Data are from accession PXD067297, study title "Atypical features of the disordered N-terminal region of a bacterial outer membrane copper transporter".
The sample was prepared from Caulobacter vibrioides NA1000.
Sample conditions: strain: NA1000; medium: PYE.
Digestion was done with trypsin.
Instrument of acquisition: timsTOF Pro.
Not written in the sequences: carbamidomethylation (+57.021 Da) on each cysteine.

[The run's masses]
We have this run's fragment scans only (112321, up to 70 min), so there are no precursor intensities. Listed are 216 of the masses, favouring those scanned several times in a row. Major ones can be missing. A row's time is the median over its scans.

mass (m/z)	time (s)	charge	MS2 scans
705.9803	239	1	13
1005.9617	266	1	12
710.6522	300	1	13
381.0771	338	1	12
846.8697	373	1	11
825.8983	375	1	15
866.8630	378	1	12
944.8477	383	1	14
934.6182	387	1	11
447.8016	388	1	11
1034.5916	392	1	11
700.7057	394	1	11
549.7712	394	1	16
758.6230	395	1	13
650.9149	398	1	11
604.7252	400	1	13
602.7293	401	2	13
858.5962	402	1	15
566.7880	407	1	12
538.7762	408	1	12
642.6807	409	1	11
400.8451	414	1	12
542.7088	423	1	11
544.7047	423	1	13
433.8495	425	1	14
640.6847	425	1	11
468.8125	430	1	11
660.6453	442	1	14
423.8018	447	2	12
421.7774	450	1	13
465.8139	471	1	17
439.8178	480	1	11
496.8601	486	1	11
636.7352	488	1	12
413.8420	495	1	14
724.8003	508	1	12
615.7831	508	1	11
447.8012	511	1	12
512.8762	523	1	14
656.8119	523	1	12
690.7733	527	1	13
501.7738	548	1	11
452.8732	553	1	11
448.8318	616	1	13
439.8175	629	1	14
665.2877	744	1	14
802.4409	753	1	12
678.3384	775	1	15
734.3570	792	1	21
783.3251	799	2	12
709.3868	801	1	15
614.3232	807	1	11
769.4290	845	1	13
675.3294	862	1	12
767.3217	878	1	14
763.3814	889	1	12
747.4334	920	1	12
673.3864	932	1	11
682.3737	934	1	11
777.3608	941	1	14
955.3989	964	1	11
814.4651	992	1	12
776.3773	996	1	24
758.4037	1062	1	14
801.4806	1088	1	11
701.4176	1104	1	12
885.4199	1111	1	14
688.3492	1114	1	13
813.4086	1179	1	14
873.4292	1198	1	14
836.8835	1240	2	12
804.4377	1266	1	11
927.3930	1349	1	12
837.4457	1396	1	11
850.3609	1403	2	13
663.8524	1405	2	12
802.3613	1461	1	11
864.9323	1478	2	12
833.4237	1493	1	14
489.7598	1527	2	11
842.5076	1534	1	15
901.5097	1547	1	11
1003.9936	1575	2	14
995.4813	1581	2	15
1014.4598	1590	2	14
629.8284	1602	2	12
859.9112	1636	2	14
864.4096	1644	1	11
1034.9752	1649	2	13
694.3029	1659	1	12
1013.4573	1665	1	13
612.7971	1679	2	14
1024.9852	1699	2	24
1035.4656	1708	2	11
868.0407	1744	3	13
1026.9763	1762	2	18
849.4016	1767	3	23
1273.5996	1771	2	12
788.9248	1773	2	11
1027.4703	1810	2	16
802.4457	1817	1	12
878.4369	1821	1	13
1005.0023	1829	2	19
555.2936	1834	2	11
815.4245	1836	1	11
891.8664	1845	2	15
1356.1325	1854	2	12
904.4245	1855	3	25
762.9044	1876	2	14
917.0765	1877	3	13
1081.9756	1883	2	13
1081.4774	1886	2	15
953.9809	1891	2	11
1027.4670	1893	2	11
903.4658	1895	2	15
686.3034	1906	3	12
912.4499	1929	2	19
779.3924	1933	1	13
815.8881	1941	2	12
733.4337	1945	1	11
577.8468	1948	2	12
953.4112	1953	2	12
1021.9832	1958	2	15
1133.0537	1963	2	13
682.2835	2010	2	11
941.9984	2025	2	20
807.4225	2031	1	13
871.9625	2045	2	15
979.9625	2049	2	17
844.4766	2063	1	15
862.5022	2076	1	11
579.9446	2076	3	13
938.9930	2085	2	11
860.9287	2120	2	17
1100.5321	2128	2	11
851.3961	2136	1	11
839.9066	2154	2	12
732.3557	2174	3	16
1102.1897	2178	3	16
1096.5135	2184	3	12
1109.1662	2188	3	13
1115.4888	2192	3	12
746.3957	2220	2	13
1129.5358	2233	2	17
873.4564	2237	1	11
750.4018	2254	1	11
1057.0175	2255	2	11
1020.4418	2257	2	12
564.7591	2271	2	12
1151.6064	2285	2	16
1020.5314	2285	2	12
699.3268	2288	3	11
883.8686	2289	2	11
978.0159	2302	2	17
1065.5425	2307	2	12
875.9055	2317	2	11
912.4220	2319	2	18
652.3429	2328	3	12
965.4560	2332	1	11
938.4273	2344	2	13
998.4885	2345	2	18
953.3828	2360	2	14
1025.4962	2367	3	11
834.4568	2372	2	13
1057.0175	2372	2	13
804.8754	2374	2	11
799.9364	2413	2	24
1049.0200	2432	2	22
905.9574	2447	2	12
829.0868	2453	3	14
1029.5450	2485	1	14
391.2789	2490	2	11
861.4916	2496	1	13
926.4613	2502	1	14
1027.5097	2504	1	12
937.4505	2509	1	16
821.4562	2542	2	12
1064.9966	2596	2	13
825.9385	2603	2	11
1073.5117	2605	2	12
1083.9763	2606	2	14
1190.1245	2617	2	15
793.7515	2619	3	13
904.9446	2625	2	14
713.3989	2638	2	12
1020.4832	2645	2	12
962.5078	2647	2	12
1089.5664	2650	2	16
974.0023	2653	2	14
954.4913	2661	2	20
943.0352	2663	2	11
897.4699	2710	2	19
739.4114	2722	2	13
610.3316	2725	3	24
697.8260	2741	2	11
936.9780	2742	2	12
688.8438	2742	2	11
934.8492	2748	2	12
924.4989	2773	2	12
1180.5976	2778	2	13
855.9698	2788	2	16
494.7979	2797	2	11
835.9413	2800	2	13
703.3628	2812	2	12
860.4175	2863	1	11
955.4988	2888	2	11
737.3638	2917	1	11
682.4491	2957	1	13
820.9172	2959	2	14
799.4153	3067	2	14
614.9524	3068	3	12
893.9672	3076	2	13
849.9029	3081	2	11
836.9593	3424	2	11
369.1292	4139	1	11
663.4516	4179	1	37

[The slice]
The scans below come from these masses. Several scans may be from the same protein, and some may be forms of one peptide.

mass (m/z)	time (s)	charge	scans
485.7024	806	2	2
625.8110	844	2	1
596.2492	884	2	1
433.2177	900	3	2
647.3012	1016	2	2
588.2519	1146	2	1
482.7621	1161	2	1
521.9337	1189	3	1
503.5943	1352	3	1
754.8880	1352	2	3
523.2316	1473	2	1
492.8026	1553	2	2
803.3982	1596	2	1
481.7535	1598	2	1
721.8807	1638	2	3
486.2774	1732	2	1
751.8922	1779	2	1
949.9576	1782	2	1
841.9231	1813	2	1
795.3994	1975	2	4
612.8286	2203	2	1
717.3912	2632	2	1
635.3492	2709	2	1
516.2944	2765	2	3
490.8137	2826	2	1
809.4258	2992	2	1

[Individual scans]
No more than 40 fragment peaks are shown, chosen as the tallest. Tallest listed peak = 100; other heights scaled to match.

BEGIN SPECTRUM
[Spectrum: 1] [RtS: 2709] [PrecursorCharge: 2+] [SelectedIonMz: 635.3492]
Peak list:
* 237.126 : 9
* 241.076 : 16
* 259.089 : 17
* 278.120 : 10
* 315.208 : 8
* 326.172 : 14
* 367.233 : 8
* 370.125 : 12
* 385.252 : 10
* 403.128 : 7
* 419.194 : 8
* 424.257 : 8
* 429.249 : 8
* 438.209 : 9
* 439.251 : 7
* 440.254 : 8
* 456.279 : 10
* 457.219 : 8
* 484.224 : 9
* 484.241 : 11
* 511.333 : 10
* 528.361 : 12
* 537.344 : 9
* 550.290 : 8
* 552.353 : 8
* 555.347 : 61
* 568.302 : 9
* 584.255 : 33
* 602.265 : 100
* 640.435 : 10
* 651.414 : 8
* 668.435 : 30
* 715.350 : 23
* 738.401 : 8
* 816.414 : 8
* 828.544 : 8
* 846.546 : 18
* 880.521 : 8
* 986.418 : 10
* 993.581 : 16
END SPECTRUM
Ion assignments: 602.265 (y5), 715.350 (y6 +L), 385.252 (b4), 456.279 (b5 +A), 555.347 (b6 +V), 668.435 (b7 +L), 993.581 (b10 +PVE), 259.089 (y2-H2O), 584.255 (y5-H2O), 367.233 (b4-H2O), 537.344 (b6-H2O), 846.546 (b9-H2O), 640.435 (a7), 326.172 (internal-PVE), 439.251 (internal-LPVE)
Candidate: LIGTAVLPVEEE
Certainty: probable

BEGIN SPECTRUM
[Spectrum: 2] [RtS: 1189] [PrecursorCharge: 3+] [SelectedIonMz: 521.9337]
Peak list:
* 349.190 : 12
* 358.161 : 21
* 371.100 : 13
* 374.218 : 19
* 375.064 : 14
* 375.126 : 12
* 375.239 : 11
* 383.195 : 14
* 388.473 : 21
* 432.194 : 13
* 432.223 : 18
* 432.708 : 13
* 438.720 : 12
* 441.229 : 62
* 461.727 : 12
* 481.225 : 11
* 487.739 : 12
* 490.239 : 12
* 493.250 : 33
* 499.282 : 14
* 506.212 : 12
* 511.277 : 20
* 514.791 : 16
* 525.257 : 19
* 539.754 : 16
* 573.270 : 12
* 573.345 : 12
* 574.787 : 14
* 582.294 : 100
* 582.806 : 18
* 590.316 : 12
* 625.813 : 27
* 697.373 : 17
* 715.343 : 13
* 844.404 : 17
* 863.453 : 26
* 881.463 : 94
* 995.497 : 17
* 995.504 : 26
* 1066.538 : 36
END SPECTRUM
Ion assignments: 374.218 (y4), 511.277 (y5 +H), 697.373 (y7 +SV), 349.190 (y7^2), 881.463 (y9 +PS), 441.229 (y9^2), 995.504 (y10 +N), 1066.538 (y11 +A), 582.294 (y12^2 +P), 625.813 (y13^2 +S), 863.453 (y9-H2O), 432.223 (y9-H2O^2), 525.257 (y11-NH3^2), 383.195 (b4-H2O)
Candidate: ALESPANPSSVHAAGR
Certainty: secure

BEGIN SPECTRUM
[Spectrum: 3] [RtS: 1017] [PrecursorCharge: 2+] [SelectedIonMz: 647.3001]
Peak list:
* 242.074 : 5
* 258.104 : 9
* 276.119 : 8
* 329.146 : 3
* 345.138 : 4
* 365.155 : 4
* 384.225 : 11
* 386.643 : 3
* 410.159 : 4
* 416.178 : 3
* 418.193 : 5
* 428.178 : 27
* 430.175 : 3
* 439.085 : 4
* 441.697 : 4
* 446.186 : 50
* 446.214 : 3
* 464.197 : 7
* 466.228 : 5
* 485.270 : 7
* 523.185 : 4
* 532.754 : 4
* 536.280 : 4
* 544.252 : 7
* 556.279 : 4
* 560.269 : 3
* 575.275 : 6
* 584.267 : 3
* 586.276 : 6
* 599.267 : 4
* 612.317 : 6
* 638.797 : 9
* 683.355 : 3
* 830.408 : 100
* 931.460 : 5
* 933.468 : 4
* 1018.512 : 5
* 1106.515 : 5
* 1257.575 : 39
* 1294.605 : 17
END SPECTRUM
Ion assignments: 575.275 (y5), 830.408 (y8 +PSA), 931.460 (y9 +T), 466.228 (y9^2), 276.119 (b3 +STS), 464.197 (b5 +ST), 544.252 (y11-H2O^2), 258.104 (b3-H2O), 345.138 (b4-H2O), 446.186 (b5-H2O), 638.797 (precursor-NH3^2), 384.225 (internal-PSAK), 612.317 (internal-PSAKPM)
Candidate: STSSTPSAKPMAE
Certainty: favoured

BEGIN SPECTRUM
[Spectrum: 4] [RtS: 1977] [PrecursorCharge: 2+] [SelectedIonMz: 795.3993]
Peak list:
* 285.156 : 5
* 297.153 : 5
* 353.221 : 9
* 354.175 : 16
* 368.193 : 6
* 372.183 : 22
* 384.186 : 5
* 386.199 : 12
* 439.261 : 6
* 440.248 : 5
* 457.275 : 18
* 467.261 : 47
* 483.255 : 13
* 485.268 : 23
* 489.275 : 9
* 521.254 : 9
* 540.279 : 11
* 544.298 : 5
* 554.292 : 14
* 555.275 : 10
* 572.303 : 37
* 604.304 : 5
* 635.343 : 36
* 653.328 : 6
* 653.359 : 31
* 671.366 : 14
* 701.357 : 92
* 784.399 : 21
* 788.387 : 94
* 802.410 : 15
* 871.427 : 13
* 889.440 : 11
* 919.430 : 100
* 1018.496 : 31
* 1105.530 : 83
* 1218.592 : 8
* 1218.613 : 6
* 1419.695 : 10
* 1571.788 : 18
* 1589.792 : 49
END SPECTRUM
Ion assignments: 489.275 (y5), 604.304 (y6 +D), 701.357 (y7 +P), 788.387 (y8 +S), 919.430 (y9 +M), 1018.496 (y10 +V), 1105.530 (y11 +S), 1218.613 (y12 +L), 653.328 (y13^2 +S), 1419.695 (y14 +N), 285.156 (b3 +AVN), 372.183 (b4 +S), 485.268 (b5 +L), 572.303 (b6 +S), 671.366 (b7 +V), 802.410 (b8 +M), 889.440 (b9 +S), 354.175 (b4-H2O), 467.261 (b5-H2O), 554.292 (b6-H2O), 555.275 (b6-NH3), 653.359 (b7-H2O), 784.399 (b8-H2O), 871.427 (b9-H2O), 457.275 (a5), 1589.792 (precursor)
Candidate: AVNSLSVMSPDGGLSR
Certainty: secure

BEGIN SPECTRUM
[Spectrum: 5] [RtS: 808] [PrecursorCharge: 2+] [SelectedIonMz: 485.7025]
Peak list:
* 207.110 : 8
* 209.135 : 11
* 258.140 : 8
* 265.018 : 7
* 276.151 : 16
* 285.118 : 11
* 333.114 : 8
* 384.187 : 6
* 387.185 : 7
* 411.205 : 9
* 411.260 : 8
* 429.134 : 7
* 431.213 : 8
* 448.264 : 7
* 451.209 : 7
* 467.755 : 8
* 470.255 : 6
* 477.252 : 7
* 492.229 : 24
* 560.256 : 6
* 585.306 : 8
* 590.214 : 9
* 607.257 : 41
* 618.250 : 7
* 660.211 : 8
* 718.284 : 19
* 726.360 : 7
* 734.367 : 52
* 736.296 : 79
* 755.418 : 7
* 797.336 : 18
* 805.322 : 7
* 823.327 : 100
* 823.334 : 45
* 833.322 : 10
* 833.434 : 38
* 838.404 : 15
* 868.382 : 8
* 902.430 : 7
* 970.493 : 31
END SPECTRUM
Ion assignments: 276.151 (y2 +EK), 492.229 (y4 +SE), 607.257 (y5 +D), 736.296 (y6 +E), 823.334 (y7 +S), 387.185 (y3-H2O), 718.284 (y6-H2O), 805.322 (y7-H2O), 207.110 (a2)
Candidate: FSEDSEEK
Certainty: secure

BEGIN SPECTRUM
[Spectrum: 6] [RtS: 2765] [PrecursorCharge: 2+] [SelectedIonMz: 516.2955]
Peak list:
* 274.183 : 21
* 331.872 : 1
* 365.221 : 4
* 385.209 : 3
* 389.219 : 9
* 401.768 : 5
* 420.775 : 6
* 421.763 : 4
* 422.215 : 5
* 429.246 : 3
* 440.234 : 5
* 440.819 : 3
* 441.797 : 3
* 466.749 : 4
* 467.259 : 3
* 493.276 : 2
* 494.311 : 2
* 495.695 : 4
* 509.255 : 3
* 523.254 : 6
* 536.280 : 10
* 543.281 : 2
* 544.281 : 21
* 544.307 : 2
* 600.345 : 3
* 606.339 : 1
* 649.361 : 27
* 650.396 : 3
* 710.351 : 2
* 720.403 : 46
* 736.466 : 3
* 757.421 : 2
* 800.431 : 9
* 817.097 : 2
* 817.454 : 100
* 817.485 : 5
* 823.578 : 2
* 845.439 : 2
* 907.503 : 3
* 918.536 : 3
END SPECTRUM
Ion assignments: 274.183 (y2 +VR), 389.219 (y3 +D), 536.280 (y4 +F), 649.361 (y5 +L), 720.403 (y6 +A), 817.454 (y7 +P), 800.431 (y7-NH3), 365.221 (b4-H2O), 429.246 (internal-PALF)
Candidate: TLPALFDVR
Certainty: secure

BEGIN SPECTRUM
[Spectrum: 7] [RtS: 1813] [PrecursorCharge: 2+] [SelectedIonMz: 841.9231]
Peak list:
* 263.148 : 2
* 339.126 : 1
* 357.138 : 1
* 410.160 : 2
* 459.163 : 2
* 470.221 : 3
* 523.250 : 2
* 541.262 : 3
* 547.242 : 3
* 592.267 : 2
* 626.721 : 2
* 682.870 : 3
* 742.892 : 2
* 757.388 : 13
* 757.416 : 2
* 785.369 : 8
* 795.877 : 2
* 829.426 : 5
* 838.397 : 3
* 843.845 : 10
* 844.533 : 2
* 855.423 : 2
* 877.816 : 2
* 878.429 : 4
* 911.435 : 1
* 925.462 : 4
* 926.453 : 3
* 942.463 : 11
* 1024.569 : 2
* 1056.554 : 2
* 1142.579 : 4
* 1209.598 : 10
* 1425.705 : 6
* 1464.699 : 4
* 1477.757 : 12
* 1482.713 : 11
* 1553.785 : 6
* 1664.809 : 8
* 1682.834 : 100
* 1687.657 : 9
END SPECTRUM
Ion assignments: 547.242 (y5), 757.388 (y7 +PL), 942.463 (y9 +NA), 1142.579 (y11 +SL), 1425.705 (y14 +PDA), 1482.713 (y15 +G), 785.369 (y16^2 +S), 470.221 (b5), 541.262 (b6 +A), 855.423 (b9 +SLN), 926.453 (b10 +A), 1464.699 (y15-H2O), 523.250 (b6-H2O), 838.397 (b9-NH3), 1682.834 (precursor), 357.138 (internal-SGPD)
Candidate: LSGPDASLNAPLRADGE
Certainty: secure

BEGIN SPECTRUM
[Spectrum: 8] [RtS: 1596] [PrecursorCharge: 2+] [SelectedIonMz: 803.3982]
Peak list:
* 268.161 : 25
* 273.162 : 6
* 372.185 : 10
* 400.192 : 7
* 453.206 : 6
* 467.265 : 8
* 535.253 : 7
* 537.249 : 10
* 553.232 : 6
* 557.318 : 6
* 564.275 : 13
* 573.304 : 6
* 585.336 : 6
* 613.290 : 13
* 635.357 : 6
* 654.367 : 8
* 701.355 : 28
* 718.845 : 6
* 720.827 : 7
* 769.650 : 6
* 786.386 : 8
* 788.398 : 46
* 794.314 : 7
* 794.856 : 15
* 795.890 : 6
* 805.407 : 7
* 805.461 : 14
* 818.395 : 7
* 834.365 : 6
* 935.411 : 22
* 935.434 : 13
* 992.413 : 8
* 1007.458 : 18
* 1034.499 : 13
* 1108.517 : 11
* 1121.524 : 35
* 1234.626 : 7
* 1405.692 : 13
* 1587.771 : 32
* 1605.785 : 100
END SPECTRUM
Against scan 4, the neutral mass is about 16.00 Da heavier. The peaks in common include scan 4's b4, y7 and y8. Shifted by that mass: that scan's b8 to 818.395, y9 to 935.434, y10 to 1034.499, y11 to 1121.524, y12 to 1234.626.
Ion assignments: 701.355 (y7), 788.398 (y8 +S), 935.434 (y9 +M[+15.9949]), 1034.499 (y10 +V), 1121.524 (y11 +S), 1234.626 (y12 +L), 372.185 (b4), 818.395 (b8), 467.265 (b5-H2O), 1605.785 (precursor)
Candidate: AVNSLSVM[+15.9949]SPDGGLSR
Certainty: probable

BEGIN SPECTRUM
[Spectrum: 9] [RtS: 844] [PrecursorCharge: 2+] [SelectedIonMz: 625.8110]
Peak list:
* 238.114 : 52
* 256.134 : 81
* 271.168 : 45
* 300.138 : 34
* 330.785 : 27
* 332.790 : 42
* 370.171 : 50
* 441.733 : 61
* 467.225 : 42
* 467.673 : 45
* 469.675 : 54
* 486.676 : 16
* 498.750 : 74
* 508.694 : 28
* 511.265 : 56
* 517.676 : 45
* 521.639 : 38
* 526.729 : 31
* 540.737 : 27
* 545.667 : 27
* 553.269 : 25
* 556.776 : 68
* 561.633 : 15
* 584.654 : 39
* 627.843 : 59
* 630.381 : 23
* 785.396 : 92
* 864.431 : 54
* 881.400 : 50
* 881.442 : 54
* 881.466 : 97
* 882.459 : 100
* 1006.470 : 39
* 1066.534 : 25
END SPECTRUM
Against scan 2, this peptide measures about 313.17 Da lighter. The peaks in common include scan 2's y5, y9 and y11.
Ion assignments: 511.265 (y5), 881.466 (y9), 1066.534 (y11 +AN), 256.134 (b3 +SPA), 370.171 (b4 +N), 467.225 (b5 +P), 864.431 (y9-NH3), 238.114 (b3-H2O)
Candidate: SPANPSSVHAAGR
Certainty: uncertain

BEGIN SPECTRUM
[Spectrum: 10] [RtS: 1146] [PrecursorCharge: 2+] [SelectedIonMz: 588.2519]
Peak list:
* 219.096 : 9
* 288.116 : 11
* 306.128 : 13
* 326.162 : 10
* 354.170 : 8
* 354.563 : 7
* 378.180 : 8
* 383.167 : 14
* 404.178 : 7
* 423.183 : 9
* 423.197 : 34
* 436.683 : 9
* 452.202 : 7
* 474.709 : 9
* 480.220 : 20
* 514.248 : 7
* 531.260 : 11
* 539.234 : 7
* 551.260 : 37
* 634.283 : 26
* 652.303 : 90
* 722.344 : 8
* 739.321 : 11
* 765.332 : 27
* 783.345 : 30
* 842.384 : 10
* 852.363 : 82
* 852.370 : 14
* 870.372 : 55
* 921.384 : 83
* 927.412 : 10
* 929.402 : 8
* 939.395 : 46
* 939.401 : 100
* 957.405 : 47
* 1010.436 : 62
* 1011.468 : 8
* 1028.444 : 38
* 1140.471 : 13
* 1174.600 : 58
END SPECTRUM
Ion assignments: 219.096 (y2 +AE), 306.128 (y3 +S), 423.197 (b4), 480.220 (b5 +G), 551.260 (b6 +A), 652.303 (b7 +T), 783.345 (b8 +M), 870.372 (b9 +S), 957.405 (b10 +S), 1028.444 (b11 +A), 288.116 (y3-H2O), 436.683 (y9-H2O^2), 765.332 (b8-H2O), 383.167 (b8-H2O^2), 852.370 (b9-H2O), 939.401 (b10-H2O), 1010.436 (b11-H2O), 842.384 (a9)
Candidate: DGIHGATMSSAE
Certainty: secure

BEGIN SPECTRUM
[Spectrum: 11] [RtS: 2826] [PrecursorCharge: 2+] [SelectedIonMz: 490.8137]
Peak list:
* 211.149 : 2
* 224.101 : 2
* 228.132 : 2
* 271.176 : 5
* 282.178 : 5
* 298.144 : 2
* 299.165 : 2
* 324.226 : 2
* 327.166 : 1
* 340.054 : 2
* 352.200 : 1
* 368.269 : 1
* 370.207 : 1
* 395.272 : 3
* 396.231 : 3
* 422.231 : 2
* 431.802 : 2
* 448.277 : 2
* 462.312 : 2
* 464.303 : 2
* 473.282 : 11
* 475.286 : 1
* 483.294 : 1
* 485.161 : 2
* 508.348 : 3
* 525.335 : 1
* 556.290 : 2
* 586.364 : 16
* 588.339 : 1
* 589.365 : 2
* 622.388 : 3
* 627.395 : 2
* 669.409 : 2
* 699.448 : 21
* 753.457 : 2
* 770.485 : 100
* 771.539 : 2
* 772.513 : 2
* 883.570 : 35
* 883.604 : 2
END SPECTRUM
Ion assignments: 473.282 (y4), 586.364 (y5 +L), 699.448 (y6 +L), 770.485 (y7 +A), 883.570 (y8 +I), 282.178 (b3 +PIA), 508.348 (b5 +LL), 622.388 (b6 +N), 271.176 (y2-NH3), 753.457 (y7-NH3), 228.132 (internal-LN)
Candidate: PIALLNALR
Certainty: secure

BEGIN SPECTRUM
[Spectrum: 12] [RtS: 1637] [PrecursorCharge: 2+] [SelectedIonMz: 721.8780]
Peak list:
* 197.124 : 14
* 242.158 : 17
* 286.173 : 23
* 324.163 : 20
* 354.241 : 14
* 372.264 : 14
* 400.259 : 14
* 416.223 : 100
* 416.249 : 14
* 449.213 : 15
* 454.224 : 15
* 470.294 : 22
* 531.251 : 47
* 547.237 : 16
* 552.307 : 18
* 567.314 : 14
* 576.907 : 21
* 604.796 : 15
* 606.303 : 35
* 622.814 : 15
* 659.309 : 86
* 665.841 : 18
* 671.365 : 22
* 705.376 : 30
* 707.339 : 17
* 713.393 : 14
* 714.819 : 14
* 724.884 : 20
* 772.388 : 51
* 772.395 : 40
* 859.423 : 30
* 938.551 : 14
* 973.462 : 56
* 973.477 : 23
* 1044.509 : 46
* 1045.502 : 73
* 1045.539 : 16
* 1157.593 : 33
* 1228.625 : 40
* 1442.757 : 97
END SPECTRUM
Ion assignments: 416.223 (y4), 531.251 (y5 +D), 659.309 (y6 +Q), 772.395 (y7 +I), 859.423 (y8 +S), 973.477 (y9 +N), 1044.509 (y10 +A), 1157.593 (y11 +L), 1228.625 (y12 +A), 286.173 (b3 +LTA), 470.294 (b5 +LA), 671.365 (b7 +NS), 606.303 (y12-NH3^2), 567.314 (b6-NH3), 1442.757 (precursor)
Candidate: LTALANSIQDPSGR
Certainty: secure

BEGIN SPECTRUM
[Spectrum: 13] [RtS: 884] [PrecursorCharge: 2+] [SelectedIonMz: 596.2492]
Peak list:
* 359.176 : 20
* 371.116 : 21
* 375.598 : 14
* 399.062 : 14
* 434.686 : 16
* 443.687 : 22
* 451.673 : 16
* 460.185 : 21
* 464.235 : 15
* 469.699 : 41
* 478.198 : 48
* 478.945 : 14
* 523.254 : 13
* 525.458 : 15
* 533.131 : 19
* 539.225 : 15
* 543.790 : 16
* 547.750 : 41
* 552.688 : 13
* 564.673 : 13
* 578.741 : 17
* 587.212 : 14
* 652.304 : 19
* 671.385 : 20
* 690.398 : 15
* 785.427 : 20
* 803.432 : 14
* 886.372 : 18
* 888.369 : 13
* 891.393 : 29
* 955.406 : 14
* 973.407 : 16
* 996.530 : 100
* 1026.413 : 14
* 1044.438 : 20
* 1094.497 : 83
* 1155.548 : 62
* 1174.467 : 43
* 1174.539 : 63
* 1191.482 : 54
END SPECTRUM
Compared with scan 10, this peptide measures about 15.99 Da heavier. Recurring here: scan 10's b7. Moved by the same mass: that scan's b9 to 886.372, b10 to 973.407, b11 to 1044.438.
Ion assignments: 652.304 (b7), 886.372 (b9 +M[+15.9949]S), 443.687 (b9^2), 973.407 (b10 +S), 1044.438 (b11 +A), 434.686 (b9-H2O^2), 478.198 (b10-H2O^2)
Candidate: DGIHGATM[+15.9949]SSAE
Certainty: uncertain

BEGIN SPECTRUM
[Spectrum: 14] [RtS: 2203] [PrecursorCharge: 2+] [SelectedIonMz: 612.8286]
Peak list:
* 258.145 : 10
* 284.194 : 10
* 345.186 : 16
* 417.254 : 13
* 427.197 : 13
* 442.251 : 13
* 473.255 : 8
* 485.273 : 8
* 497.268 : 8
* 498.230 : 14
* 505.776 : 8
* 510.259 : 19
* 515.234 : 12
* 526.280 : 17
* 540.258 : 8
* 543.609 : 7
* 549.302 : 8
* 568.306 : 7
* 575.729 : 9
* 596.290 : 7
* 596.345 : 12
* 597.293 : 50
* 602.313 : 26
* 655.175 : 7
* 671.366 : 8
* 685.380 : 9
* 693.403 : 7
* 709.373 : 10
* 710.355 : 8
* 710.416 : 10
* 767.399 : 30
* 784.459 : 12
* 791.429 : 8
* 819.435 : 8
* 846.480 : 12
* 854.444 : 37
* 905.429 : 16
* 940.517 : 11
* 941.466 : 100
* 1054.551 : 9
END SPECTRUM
Ion assignments: 427.197 (y4), 498.230 (y5 +A), 597.293 (y6 +V), 767.399 (y8 +GL), 854.444 (y9 +S), 941.466 (y10 +S), 1054.551 (y11 +I), 284.194 (b3 +GLI), 497.268 (b6-H2O), 258.145 (internal-SGL)
Candidate: GLISSGLVAGVHD
Certainty: secure

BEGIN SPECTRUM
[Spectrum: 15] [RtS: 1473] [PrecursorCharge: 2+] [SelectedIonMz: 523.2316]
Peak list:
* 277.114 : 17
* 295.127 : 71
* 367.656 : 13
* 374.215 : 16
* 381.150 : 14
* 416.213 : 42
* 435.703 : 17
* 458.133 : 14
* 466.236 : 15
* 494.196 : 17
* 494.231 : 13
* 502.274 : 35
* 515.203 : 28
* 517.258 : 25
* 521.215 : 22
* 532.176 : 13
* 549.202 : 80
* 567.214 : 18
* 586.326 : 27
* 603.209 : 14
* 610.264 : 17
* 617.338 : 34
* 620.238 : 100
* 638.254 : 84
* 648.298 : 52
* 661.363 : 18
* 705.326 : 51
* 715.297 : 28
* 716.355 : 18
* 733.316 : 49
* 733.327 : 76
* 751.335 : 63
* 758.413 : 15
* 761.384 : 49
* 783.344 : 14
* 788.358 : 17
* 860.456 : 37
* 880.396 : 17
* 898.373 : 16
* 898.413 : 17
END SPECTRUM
Ion assignments: 295.127 (y2 +FE), 788.358 (y7), 567.214 (b5), 638.254 (b6 +A), 751.335 (b7 +I), 898.413 (b8 +F), 277.114 (y2-H2O), 549.202 (b5-H2O), 620.238 (b6-H2O), 733.327 (b7-H2O), 367.656 (b7-NH3^2), 880.396 (b8-H2O), 381.150 (internal-DGHA)
Candidate: EQDGHAIFE
Certainty: secure

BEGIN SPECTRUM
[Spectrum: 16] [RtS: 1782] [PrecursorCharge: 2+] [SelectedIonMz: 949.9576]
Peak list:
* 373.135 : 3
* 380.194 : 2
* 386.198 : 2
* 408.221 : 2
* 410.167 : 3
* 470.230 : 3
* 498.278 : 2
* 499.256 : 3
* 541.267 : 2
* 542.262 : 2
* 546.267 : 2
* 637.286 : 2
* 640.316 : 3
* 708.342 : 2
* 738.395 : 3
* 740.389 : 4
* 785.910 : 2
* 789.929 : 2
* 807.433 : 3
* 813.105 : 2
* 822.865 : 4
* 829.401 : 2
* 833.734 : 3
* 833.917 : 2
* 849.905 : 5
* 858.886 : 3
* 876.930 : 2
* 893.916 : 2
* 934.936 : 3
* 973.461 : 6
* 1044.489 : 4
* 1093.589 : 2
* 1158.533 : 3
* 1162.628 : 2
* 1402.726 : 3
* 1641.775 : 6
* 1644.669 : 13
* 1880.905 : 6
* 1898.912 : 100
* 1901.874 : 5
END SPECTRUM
Against scan 7, this peptide measures about 216.07 Da heavier. Recurring here: scan 7's b5 and b6. Shifted by that mass: scan 7's y7 to 973.461 (y9 here), y9 to 1158.533 (y11 here), y14 to 1641.775 (y16 here).
Ion assignments: 973.461 (y9), 1044.489 (y10 +A), 1158.533 (y11 +N), 1641.775 (y16), 849.905 (y17^2 +G), 470.230 (b5), 541.267 (b6 +A), 1898.912 (precursor)
Candidate: LSGPDASLNAPLRADGESE
Certainty: probable

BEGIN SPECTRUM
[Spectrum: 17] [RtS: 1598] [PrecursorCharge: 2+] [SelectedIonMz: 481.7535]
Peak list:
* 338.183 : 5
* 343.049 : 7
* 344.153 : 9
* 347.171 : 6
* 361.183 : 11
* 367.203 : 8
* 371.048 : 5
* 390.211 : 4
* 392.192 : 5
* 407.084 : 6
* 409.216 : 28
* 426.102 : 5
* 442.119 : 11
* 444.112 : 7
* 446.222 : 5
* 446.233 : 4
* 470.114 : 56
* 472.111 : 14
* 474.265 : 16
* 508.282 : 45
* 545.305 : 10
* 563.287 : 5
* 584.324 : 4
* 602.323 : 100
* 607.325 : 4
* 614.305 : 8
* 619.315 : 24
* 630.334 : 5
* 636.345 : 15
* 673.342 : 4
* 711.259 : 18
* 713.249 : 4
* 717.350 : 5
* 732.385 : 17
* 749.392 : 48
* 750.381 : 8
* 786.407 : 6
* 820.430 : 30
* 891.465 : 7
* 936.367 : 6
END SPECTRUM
Ion assignments: 474.265 (y4), 545.305 (y5 +A), 749.392 (y7 +FG), 820.430 (y8 +A), 891.465 (y9 +A), 446.233 (y9^2), 361.183 (b4), 602.323 (b7 +GAL), 344.153 (y3-NH3), 584.324 (b7-H2O), 347.171 (internal-AAFG)
Candidate: AAAFGALGER
Certainty: secure

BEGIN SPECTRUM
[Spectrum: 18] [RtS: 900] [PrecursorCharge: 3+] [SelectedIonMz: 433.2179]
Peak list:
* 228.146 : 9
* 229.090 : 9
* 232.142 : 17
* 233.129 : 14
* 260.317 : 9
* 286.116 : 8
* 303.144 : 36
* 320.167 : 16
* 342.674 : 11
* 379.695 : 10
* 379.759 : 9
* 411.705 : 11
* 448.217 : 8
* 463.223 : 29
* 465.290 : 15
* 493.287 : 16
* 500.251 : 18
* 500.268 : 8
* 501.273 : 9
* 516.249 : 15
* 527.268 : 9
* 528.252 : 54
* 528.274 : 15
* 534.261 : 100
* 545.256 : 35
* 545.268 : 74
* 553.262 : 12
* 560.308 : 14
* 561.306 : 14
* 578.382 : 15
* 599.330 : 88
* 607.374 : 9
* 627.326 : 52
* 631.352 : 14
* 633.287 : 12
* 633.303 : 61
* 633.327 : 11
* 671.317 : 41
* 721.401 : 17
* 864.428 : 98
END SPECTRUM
Ion assignments: 463.223 (y4), 534.261 (y5 +A), 671.317 (y6 +H), 528.252 (b4), 627.326 (b5 +V), 516.249 (y5-H2O), 553.262 (b10-H2O^2), 599.330 (a5)
Candidate: [-17.0265]-QRPYVHASNSR
Certainty: probable

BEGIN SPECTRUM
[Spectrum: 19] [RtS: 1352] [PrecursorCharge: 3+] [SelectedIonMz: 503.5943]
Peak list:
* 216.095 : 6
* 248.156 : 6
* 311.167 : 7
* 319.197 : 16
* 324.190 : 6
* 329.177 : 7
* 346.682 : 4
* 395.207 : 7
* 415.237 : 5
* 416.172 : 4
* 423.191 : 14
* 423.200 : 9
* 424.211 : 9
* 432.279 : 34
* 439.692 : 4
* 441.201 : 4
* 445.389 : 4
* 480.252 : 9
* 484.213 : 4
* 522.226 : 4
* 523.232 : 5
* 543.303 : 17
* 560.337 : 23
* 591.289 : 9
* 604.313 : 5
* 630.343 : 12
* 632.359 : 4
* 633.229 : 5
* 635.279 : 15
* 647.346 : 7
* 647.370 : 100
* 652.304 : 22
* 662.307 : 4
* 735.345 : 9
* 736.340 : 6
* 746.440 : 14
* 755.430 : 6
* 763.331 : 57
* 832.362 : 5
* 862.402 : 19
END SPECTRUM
Ion assignments: 248.156 (y2 +TK), 319.197 (y3 +A), 432.279 (y4 +I), 560.337 (y5 +Q), 647.370 (y6 +S), 324.190 (y6^2), 746.440 (y7 +V), 423.200 (b4), 635.279 (b6 +PD), 763.331 (b7 +Q), 862.402 (b8 +V), 543.303 (y5-NH3), 630.343 (y6-NH3), 423.191 (b8-NH3^2)
Candidate: GDLHPDQVSQIATK
Certainty: secure

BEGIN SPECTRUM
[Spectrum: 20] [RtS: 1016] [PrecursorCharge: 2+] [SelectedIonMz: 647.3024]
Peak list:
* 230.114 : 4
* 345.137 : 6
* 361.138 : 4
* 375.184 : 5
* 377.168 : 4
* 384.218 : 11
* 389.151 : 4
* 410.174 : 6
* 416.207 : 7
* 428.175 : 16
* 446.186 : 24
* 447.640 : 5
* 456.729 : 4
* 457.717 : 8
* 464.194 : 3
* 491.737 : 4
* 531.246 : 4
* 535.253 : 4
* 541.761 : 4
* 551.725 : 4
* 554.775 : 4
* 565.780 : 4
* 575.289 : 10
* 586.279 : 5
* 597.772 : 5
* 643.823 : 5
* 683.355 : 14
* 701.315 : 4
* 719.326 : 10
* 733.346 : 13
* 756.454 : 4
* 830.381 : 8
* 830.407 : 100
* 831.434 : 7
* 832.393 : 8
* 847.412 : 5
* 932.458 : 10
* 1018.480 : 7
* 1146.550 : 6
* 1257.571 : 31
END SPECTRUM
Ion assignments: 575.289 (y5), 733.346 (y7 +SA), 830.407 (y8 +P), 1018.480 (y10 +ST), 464.194 (b5), 719.326 (b8 +PSA), 847.412 (b9 +K), 1146.550 (b12 +PMA), 457.717 (y9-NH3^2), 345.137 (b4-H2O), 446.186 (b5-H2O), 701.315 (b8-H2O), 830.381 (b9-NH3), 377.168 (internal-TSST)
Candidate: STSSTPSAKPMAE
Certainty: secure

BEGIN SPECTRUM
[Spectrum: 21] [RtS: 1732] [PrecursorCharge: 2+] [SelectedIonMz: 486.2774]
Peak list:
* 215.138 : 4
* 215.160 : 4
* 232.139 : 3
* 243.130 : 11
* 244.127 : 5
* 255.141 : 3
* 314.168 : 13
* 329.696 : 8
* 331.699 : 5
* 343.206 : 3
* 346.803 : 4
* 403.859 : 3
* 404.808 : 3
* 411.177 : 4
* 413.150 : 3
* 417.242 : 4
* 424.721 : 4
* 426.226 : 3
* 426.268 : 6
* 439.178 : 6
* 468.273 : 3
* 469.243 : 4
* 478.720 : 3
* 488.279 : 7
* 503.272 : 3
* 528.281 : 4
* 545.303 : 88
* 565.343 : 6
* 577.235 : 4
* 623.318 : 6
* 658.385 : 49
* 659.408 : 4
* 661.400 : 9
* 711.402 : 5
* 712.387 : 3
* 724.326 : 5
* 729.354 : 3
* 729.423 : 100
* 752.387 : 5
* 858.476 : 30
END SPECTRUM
Ion assignments: 417.242 (y3 +IER), 488.279 (y4 +A), 545.303 (y5 +G), 658.385 (y6 +L), 329.696 (y6^2), 729.423 (y7 +A), 858.476 (y8 +E), 243.130 (b2 +LE), 314.168 (b3 +A), 528.281 (y5-NH3), 711.402 (y7-H2O), 712.387 (y7-NH3), 215.138 (a2)
Candidate: LEALGAIER
Certainty: secure

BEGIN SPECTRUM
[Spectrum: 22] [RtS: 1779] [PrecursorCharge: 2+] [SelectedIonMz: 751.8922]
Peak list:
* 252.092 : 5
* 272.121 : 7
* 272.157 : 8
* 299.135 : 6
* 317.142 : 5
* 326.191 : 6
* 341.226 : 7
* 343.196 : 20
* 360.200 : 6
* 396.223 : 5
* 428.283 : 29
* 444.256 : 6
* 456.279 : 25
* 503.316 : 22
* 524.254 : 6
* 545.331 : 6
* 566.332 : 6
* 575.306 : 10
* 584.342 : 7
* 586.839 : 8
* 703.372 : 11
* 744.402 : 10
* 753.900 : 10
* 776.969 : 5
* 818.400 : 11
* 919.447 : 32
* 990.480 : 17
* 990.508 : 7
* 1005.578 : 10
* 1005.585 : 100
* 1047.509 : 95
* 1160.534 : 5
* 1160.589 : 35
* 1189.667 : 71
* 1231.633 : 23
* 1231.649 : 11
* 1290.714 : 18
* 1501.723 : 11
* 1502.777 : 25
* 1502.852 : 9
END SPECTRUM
Ion assignments: 575.306 (y5), 703.372 (y6 +Q), 818.400 (y7 +D), 919.447 (y8 +T), 990.480 (y9 +A), 1047.509 (y10 +G), 524.254 (y10^2), 1160.589 (y11 +I), 1231.633 (y12 +A), 272.157 (b3 +TGL), 343.196 (b4 +A), 456.279 (b5 +I), 584.342 (b7 +GA), 566.332 (b7-H2O), 428.283 (a5), 1502.777 (precursor)
Candidate: TGLAIGATDQATLDR
Certainty: secure

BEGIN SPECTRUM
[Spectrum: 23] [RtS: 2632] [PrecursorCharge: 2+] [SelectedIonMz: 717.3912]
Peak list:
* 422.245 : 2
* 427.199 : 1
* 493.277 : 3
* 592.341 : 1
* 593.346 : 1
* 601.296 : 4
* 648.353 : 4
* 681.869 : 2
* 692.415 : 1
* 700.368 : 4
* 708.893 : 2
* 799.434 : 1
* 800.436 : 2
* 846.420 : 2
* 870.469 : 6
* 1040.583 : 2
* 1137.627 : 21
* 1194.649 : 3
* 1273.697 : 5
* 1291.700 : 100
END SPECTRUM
Ion assignments: 601.296 (y5), 700.368 (y6 +V), 799.434 (y7 +V), 870.469 (y8 +A), 1040.583 (y10 +GL), 1137.627 (y11 +P), 1194.649 (y12 +G), 1291.700 (y13 +P), 681.869 (y14^2 +A), 1273.697 (y13-H2O), 493.277 (internal-PGPGLA), 800.436 (y7 iso1)
Candidate: AAPGPGLAVVYFGSK
Certainty: secure

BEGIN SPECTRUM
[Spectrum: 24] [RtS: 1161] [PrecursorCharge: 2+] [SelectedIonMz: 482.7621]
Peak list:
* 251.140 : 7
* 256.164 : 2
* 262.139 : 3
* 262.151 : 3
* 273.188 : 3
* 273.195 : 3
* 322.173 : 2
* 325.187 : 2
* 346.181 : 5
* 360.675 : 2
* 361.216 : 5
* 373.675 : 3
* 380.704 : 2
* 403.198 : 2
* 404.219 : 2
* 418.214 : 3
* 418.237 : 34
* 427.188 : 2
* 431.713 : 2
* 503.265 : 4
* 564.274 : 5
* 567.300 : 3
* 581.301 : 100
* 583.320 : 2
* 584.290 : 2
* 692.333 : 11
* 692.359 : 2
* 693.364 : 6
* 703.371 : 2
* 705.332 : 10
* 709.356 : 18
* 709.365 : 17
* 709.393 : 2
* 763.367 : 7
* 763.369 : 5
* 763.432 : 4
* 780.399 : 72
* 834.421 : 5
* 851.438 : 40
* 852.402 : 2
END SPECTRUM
Ion assignments: 262.151 (y2 +SR), 361.216 (y3 +V), 418.237 (y4 +G), 581.301 (y5 +Y), 709.365 (y6 +Q), 780.399 (y7 +A), 851.438 (y8 +A), 256.164 (b3 +LAA), 703.371 (b7), 564.274 (y5-NH3), 692.333 (y6-NH3), 346.181 (y6-H2O^2), 763.369 (y7-NH3), 834.421 (y8-NH3)
Candidate: LAAQYGVSR
Certainty: secure

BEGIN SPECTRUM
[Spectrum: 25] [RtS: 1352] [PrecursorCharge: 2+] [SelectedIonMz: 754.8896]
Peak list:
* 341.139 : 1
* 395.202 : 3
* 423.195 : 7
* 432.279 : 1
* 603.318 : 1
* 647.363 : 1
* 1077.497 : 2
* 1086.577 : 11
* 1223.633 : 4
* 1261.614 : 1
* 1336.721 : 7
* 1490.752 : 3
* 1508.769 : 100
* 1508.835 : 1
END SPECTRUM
Same neutral mass as scan 19, at another charge and at about the same time. The peaks in common include scan 19's b4, y4 and y6.
Ion assignments: 432.279 (y4), 647.363 (y6 +SQ), 1086.577 (y10), 1223.633 (y11 +H), 1336.721 (y12 +L), 423.195 (b4), 1077.497 (b10), 1261.614 (b12 +IA), 603.318 (y11-H2O^2), 395.202 (a4), 1508.769 (precursor)
Candidate: GDLHPDQVSQIATK
Certainty: probable

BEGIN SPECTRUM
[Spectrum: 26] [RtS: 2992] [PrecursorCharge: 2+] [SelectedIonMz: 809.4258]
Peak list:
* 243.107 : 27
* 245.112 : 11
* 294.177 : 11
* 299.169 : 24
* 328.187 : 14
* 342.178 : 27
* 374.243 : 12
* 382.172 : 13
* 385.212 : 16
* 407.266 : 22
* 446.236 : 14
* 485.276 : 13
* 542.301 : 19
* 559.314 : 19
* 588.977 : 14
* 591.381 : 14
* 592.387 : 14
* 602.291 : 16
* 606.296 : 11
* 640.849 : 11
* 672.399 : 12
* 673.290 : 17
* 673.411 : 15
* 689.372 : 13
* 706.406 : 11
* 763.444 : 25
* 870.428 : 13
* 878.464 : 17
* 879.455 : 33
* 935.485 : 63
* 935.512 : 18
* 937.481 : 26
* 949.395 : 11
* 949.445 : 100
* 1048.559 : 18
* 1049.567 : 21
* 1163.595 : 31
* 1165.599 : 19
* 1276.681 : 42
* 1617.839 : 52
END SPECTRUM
Ion assignments: 294.177 (y2 +FK), 407.266 (y3 +I), 591.381 (y5 +AI), 706.406 (y6 +D), 763.444 (y7 +G), 878.464 (y8 +D), 935.485 (y9 +G), 1048.559 (y10 +I), 1163.595 (y11 +D), 1276.681 (y12 +I), 243.107 (b3 +NAG), 342.178 (b4 +V), 328.187 (internal-VID), 374.243 (internal-IIF), 385.212 (internal-GVID), 1049.567 (y10 iso1)
Candidate: NAGVIDIGDGDAIIFK
Certainty: secure

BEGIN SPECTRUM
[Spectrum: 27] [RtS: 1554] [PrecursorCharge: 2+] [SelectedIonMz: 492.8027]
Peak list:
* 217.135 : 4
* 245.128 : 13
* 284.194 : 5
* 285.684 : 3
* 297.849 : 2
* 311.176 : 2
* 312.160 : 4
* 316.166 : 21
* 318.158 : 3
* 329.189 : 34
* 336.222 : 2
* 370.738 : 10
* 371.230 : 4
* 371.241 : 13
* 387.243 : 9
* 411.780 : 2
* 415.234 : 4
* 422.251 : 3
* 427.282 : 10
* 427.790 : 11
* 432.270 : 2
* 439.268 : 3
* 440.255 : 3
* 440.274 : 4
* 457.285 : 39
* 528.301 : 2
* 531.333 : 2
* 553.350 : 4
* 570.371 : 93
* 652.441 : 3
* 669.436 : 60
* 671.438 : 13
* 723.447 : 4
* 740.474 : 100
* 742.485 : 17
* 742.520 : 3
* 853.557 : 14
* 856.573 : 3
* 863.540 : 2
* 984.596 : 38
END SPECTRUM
Ion assignments: 329.189 (y3 +PGR), 457.285 (y4 +K), 570.371 (y5 +L), 285.684 (y5^2), 669.436 (y6 +V), 740.474 (y7 +A), 370.738 (y7^2), 853.557 (y8 +L), 427.282 (y8^2), 245.128 (b2 +ML), 316.166 (b3 +A), 415.234 (b4 +V), 312.160 (y3-NH3), 440.255 (y4-NH3), 723.447 (y7-NH3), 217.135 (a2), 984.596 (precursor), 284.194 (internal-LAV)
Candidate: MLAVLKPGR
Certainty: secure

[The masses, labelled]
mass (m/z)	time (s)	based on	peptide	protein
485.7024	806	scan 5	FSEDSEEK	purL
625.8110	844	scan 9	SPANPSSVHAAGR (uncertain)	Cysteine desulfurase (A0A0H3CAQ6), if the peptide is right
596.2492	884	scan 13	DGIHGATM[+15.9949]SSAE (uncertain)	purL, if the peptide is right
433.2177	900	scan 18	[-17.0265]-QRPYVHASNSR	CC_0911
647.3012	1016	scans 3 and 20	STSSTPSAKPMAE	purL
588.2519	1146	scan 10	DGIHGATMSSAE	purL
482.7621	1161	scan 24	LAAQYGVSR	rpoH
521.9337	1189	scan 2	ALESPANPSSVHAAGR	Cysteine desulfurase (A0A0H3CAQ6)
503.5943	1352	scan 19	GDLHPDQVSQIATK	rpoH
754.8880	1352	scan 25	GDLHPDQVSQIATK	rpoH
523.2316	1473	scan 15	EQDGHAIFE	purL
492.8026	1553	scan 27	MLAVLKPGR	purL
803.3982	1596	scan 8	AVNSLSVM[+15.9949]SPDGGLSR	rpoH
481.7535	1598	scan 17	AAAFGALGER	MarR-family transcriptional regulator (A0A0H3C962)
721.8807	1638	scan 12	LTALANSIQDPSGR	O-antigen polymerase (A0A0H3C5B6)
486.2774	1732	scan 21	LEALGAIER	MarR-family transcriptional regulator (A0A0H3C962)
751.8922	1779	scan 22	TGLAIGATDQATLDR	O-antigen polymerase (A0A0H3C5B6)
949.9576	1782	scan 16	LSGPDASLNAPLRADGESE	rpoH
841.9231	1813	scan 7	LSGPDASLNAPLRADGE	rpoH
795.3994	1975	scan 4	AVNSLSVMSPDGGLSR	rpoH
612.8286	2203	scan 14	GLISSGLVAGVHD	purL
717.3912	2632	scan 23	AAPGPGLAVVYFGSK	purL
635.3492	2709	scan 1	LIGTAVLPVEEE	CC_0911
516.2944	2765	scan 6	TLPALFDVR	O-antigen polymerase (A0A0H3C5B6)
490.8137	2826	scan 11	PIALLNALR	purL
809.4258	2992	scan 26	NAGVIDIGDGDAIIFK	purL

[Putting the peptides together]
- Scans 1 and 18: 2 peptides of Uncharacterized protein CC_0911 (CC_0911, P33976). These scans cover residues 323-345 of its 493 residues.
- Scans 4, 7, 8, 16, 19, 24 and 25: 5 peptides of RNA polymerase sigma factor RpoH (rpoH, B8H3C3). These scans cover residues 2-17, 151-164, 179-197 and 257-265 of its 295 residues.
- Scans 5, 10, 11, 14, 15, 20, 23, 26 and 27: 9 peptides of Phosphoribosylformylglycinamidine synthase subunit PurL (purL, Q9A5F0). These scans cover residues 2-14, 79-94, 128-136, 201-215, 219-238, 320-337 and 622-634 of its 739 residues. Scans 3 and 13 may belong here too.
- Scans 6, 12 and 22: 3 peptides of O-antigen polymerase (CCNA_00164, A0A0H3C5B6). These scans cover residues 353-361, 504-518 and 610-623 of its 641 residues.
- Scans 17 and 21: 2 peptides of MarR-family transcriptional regulator (CCNA_02474, A0A0H3C962). These scans cover residues 7-16 and 81-89 of its 158 residues.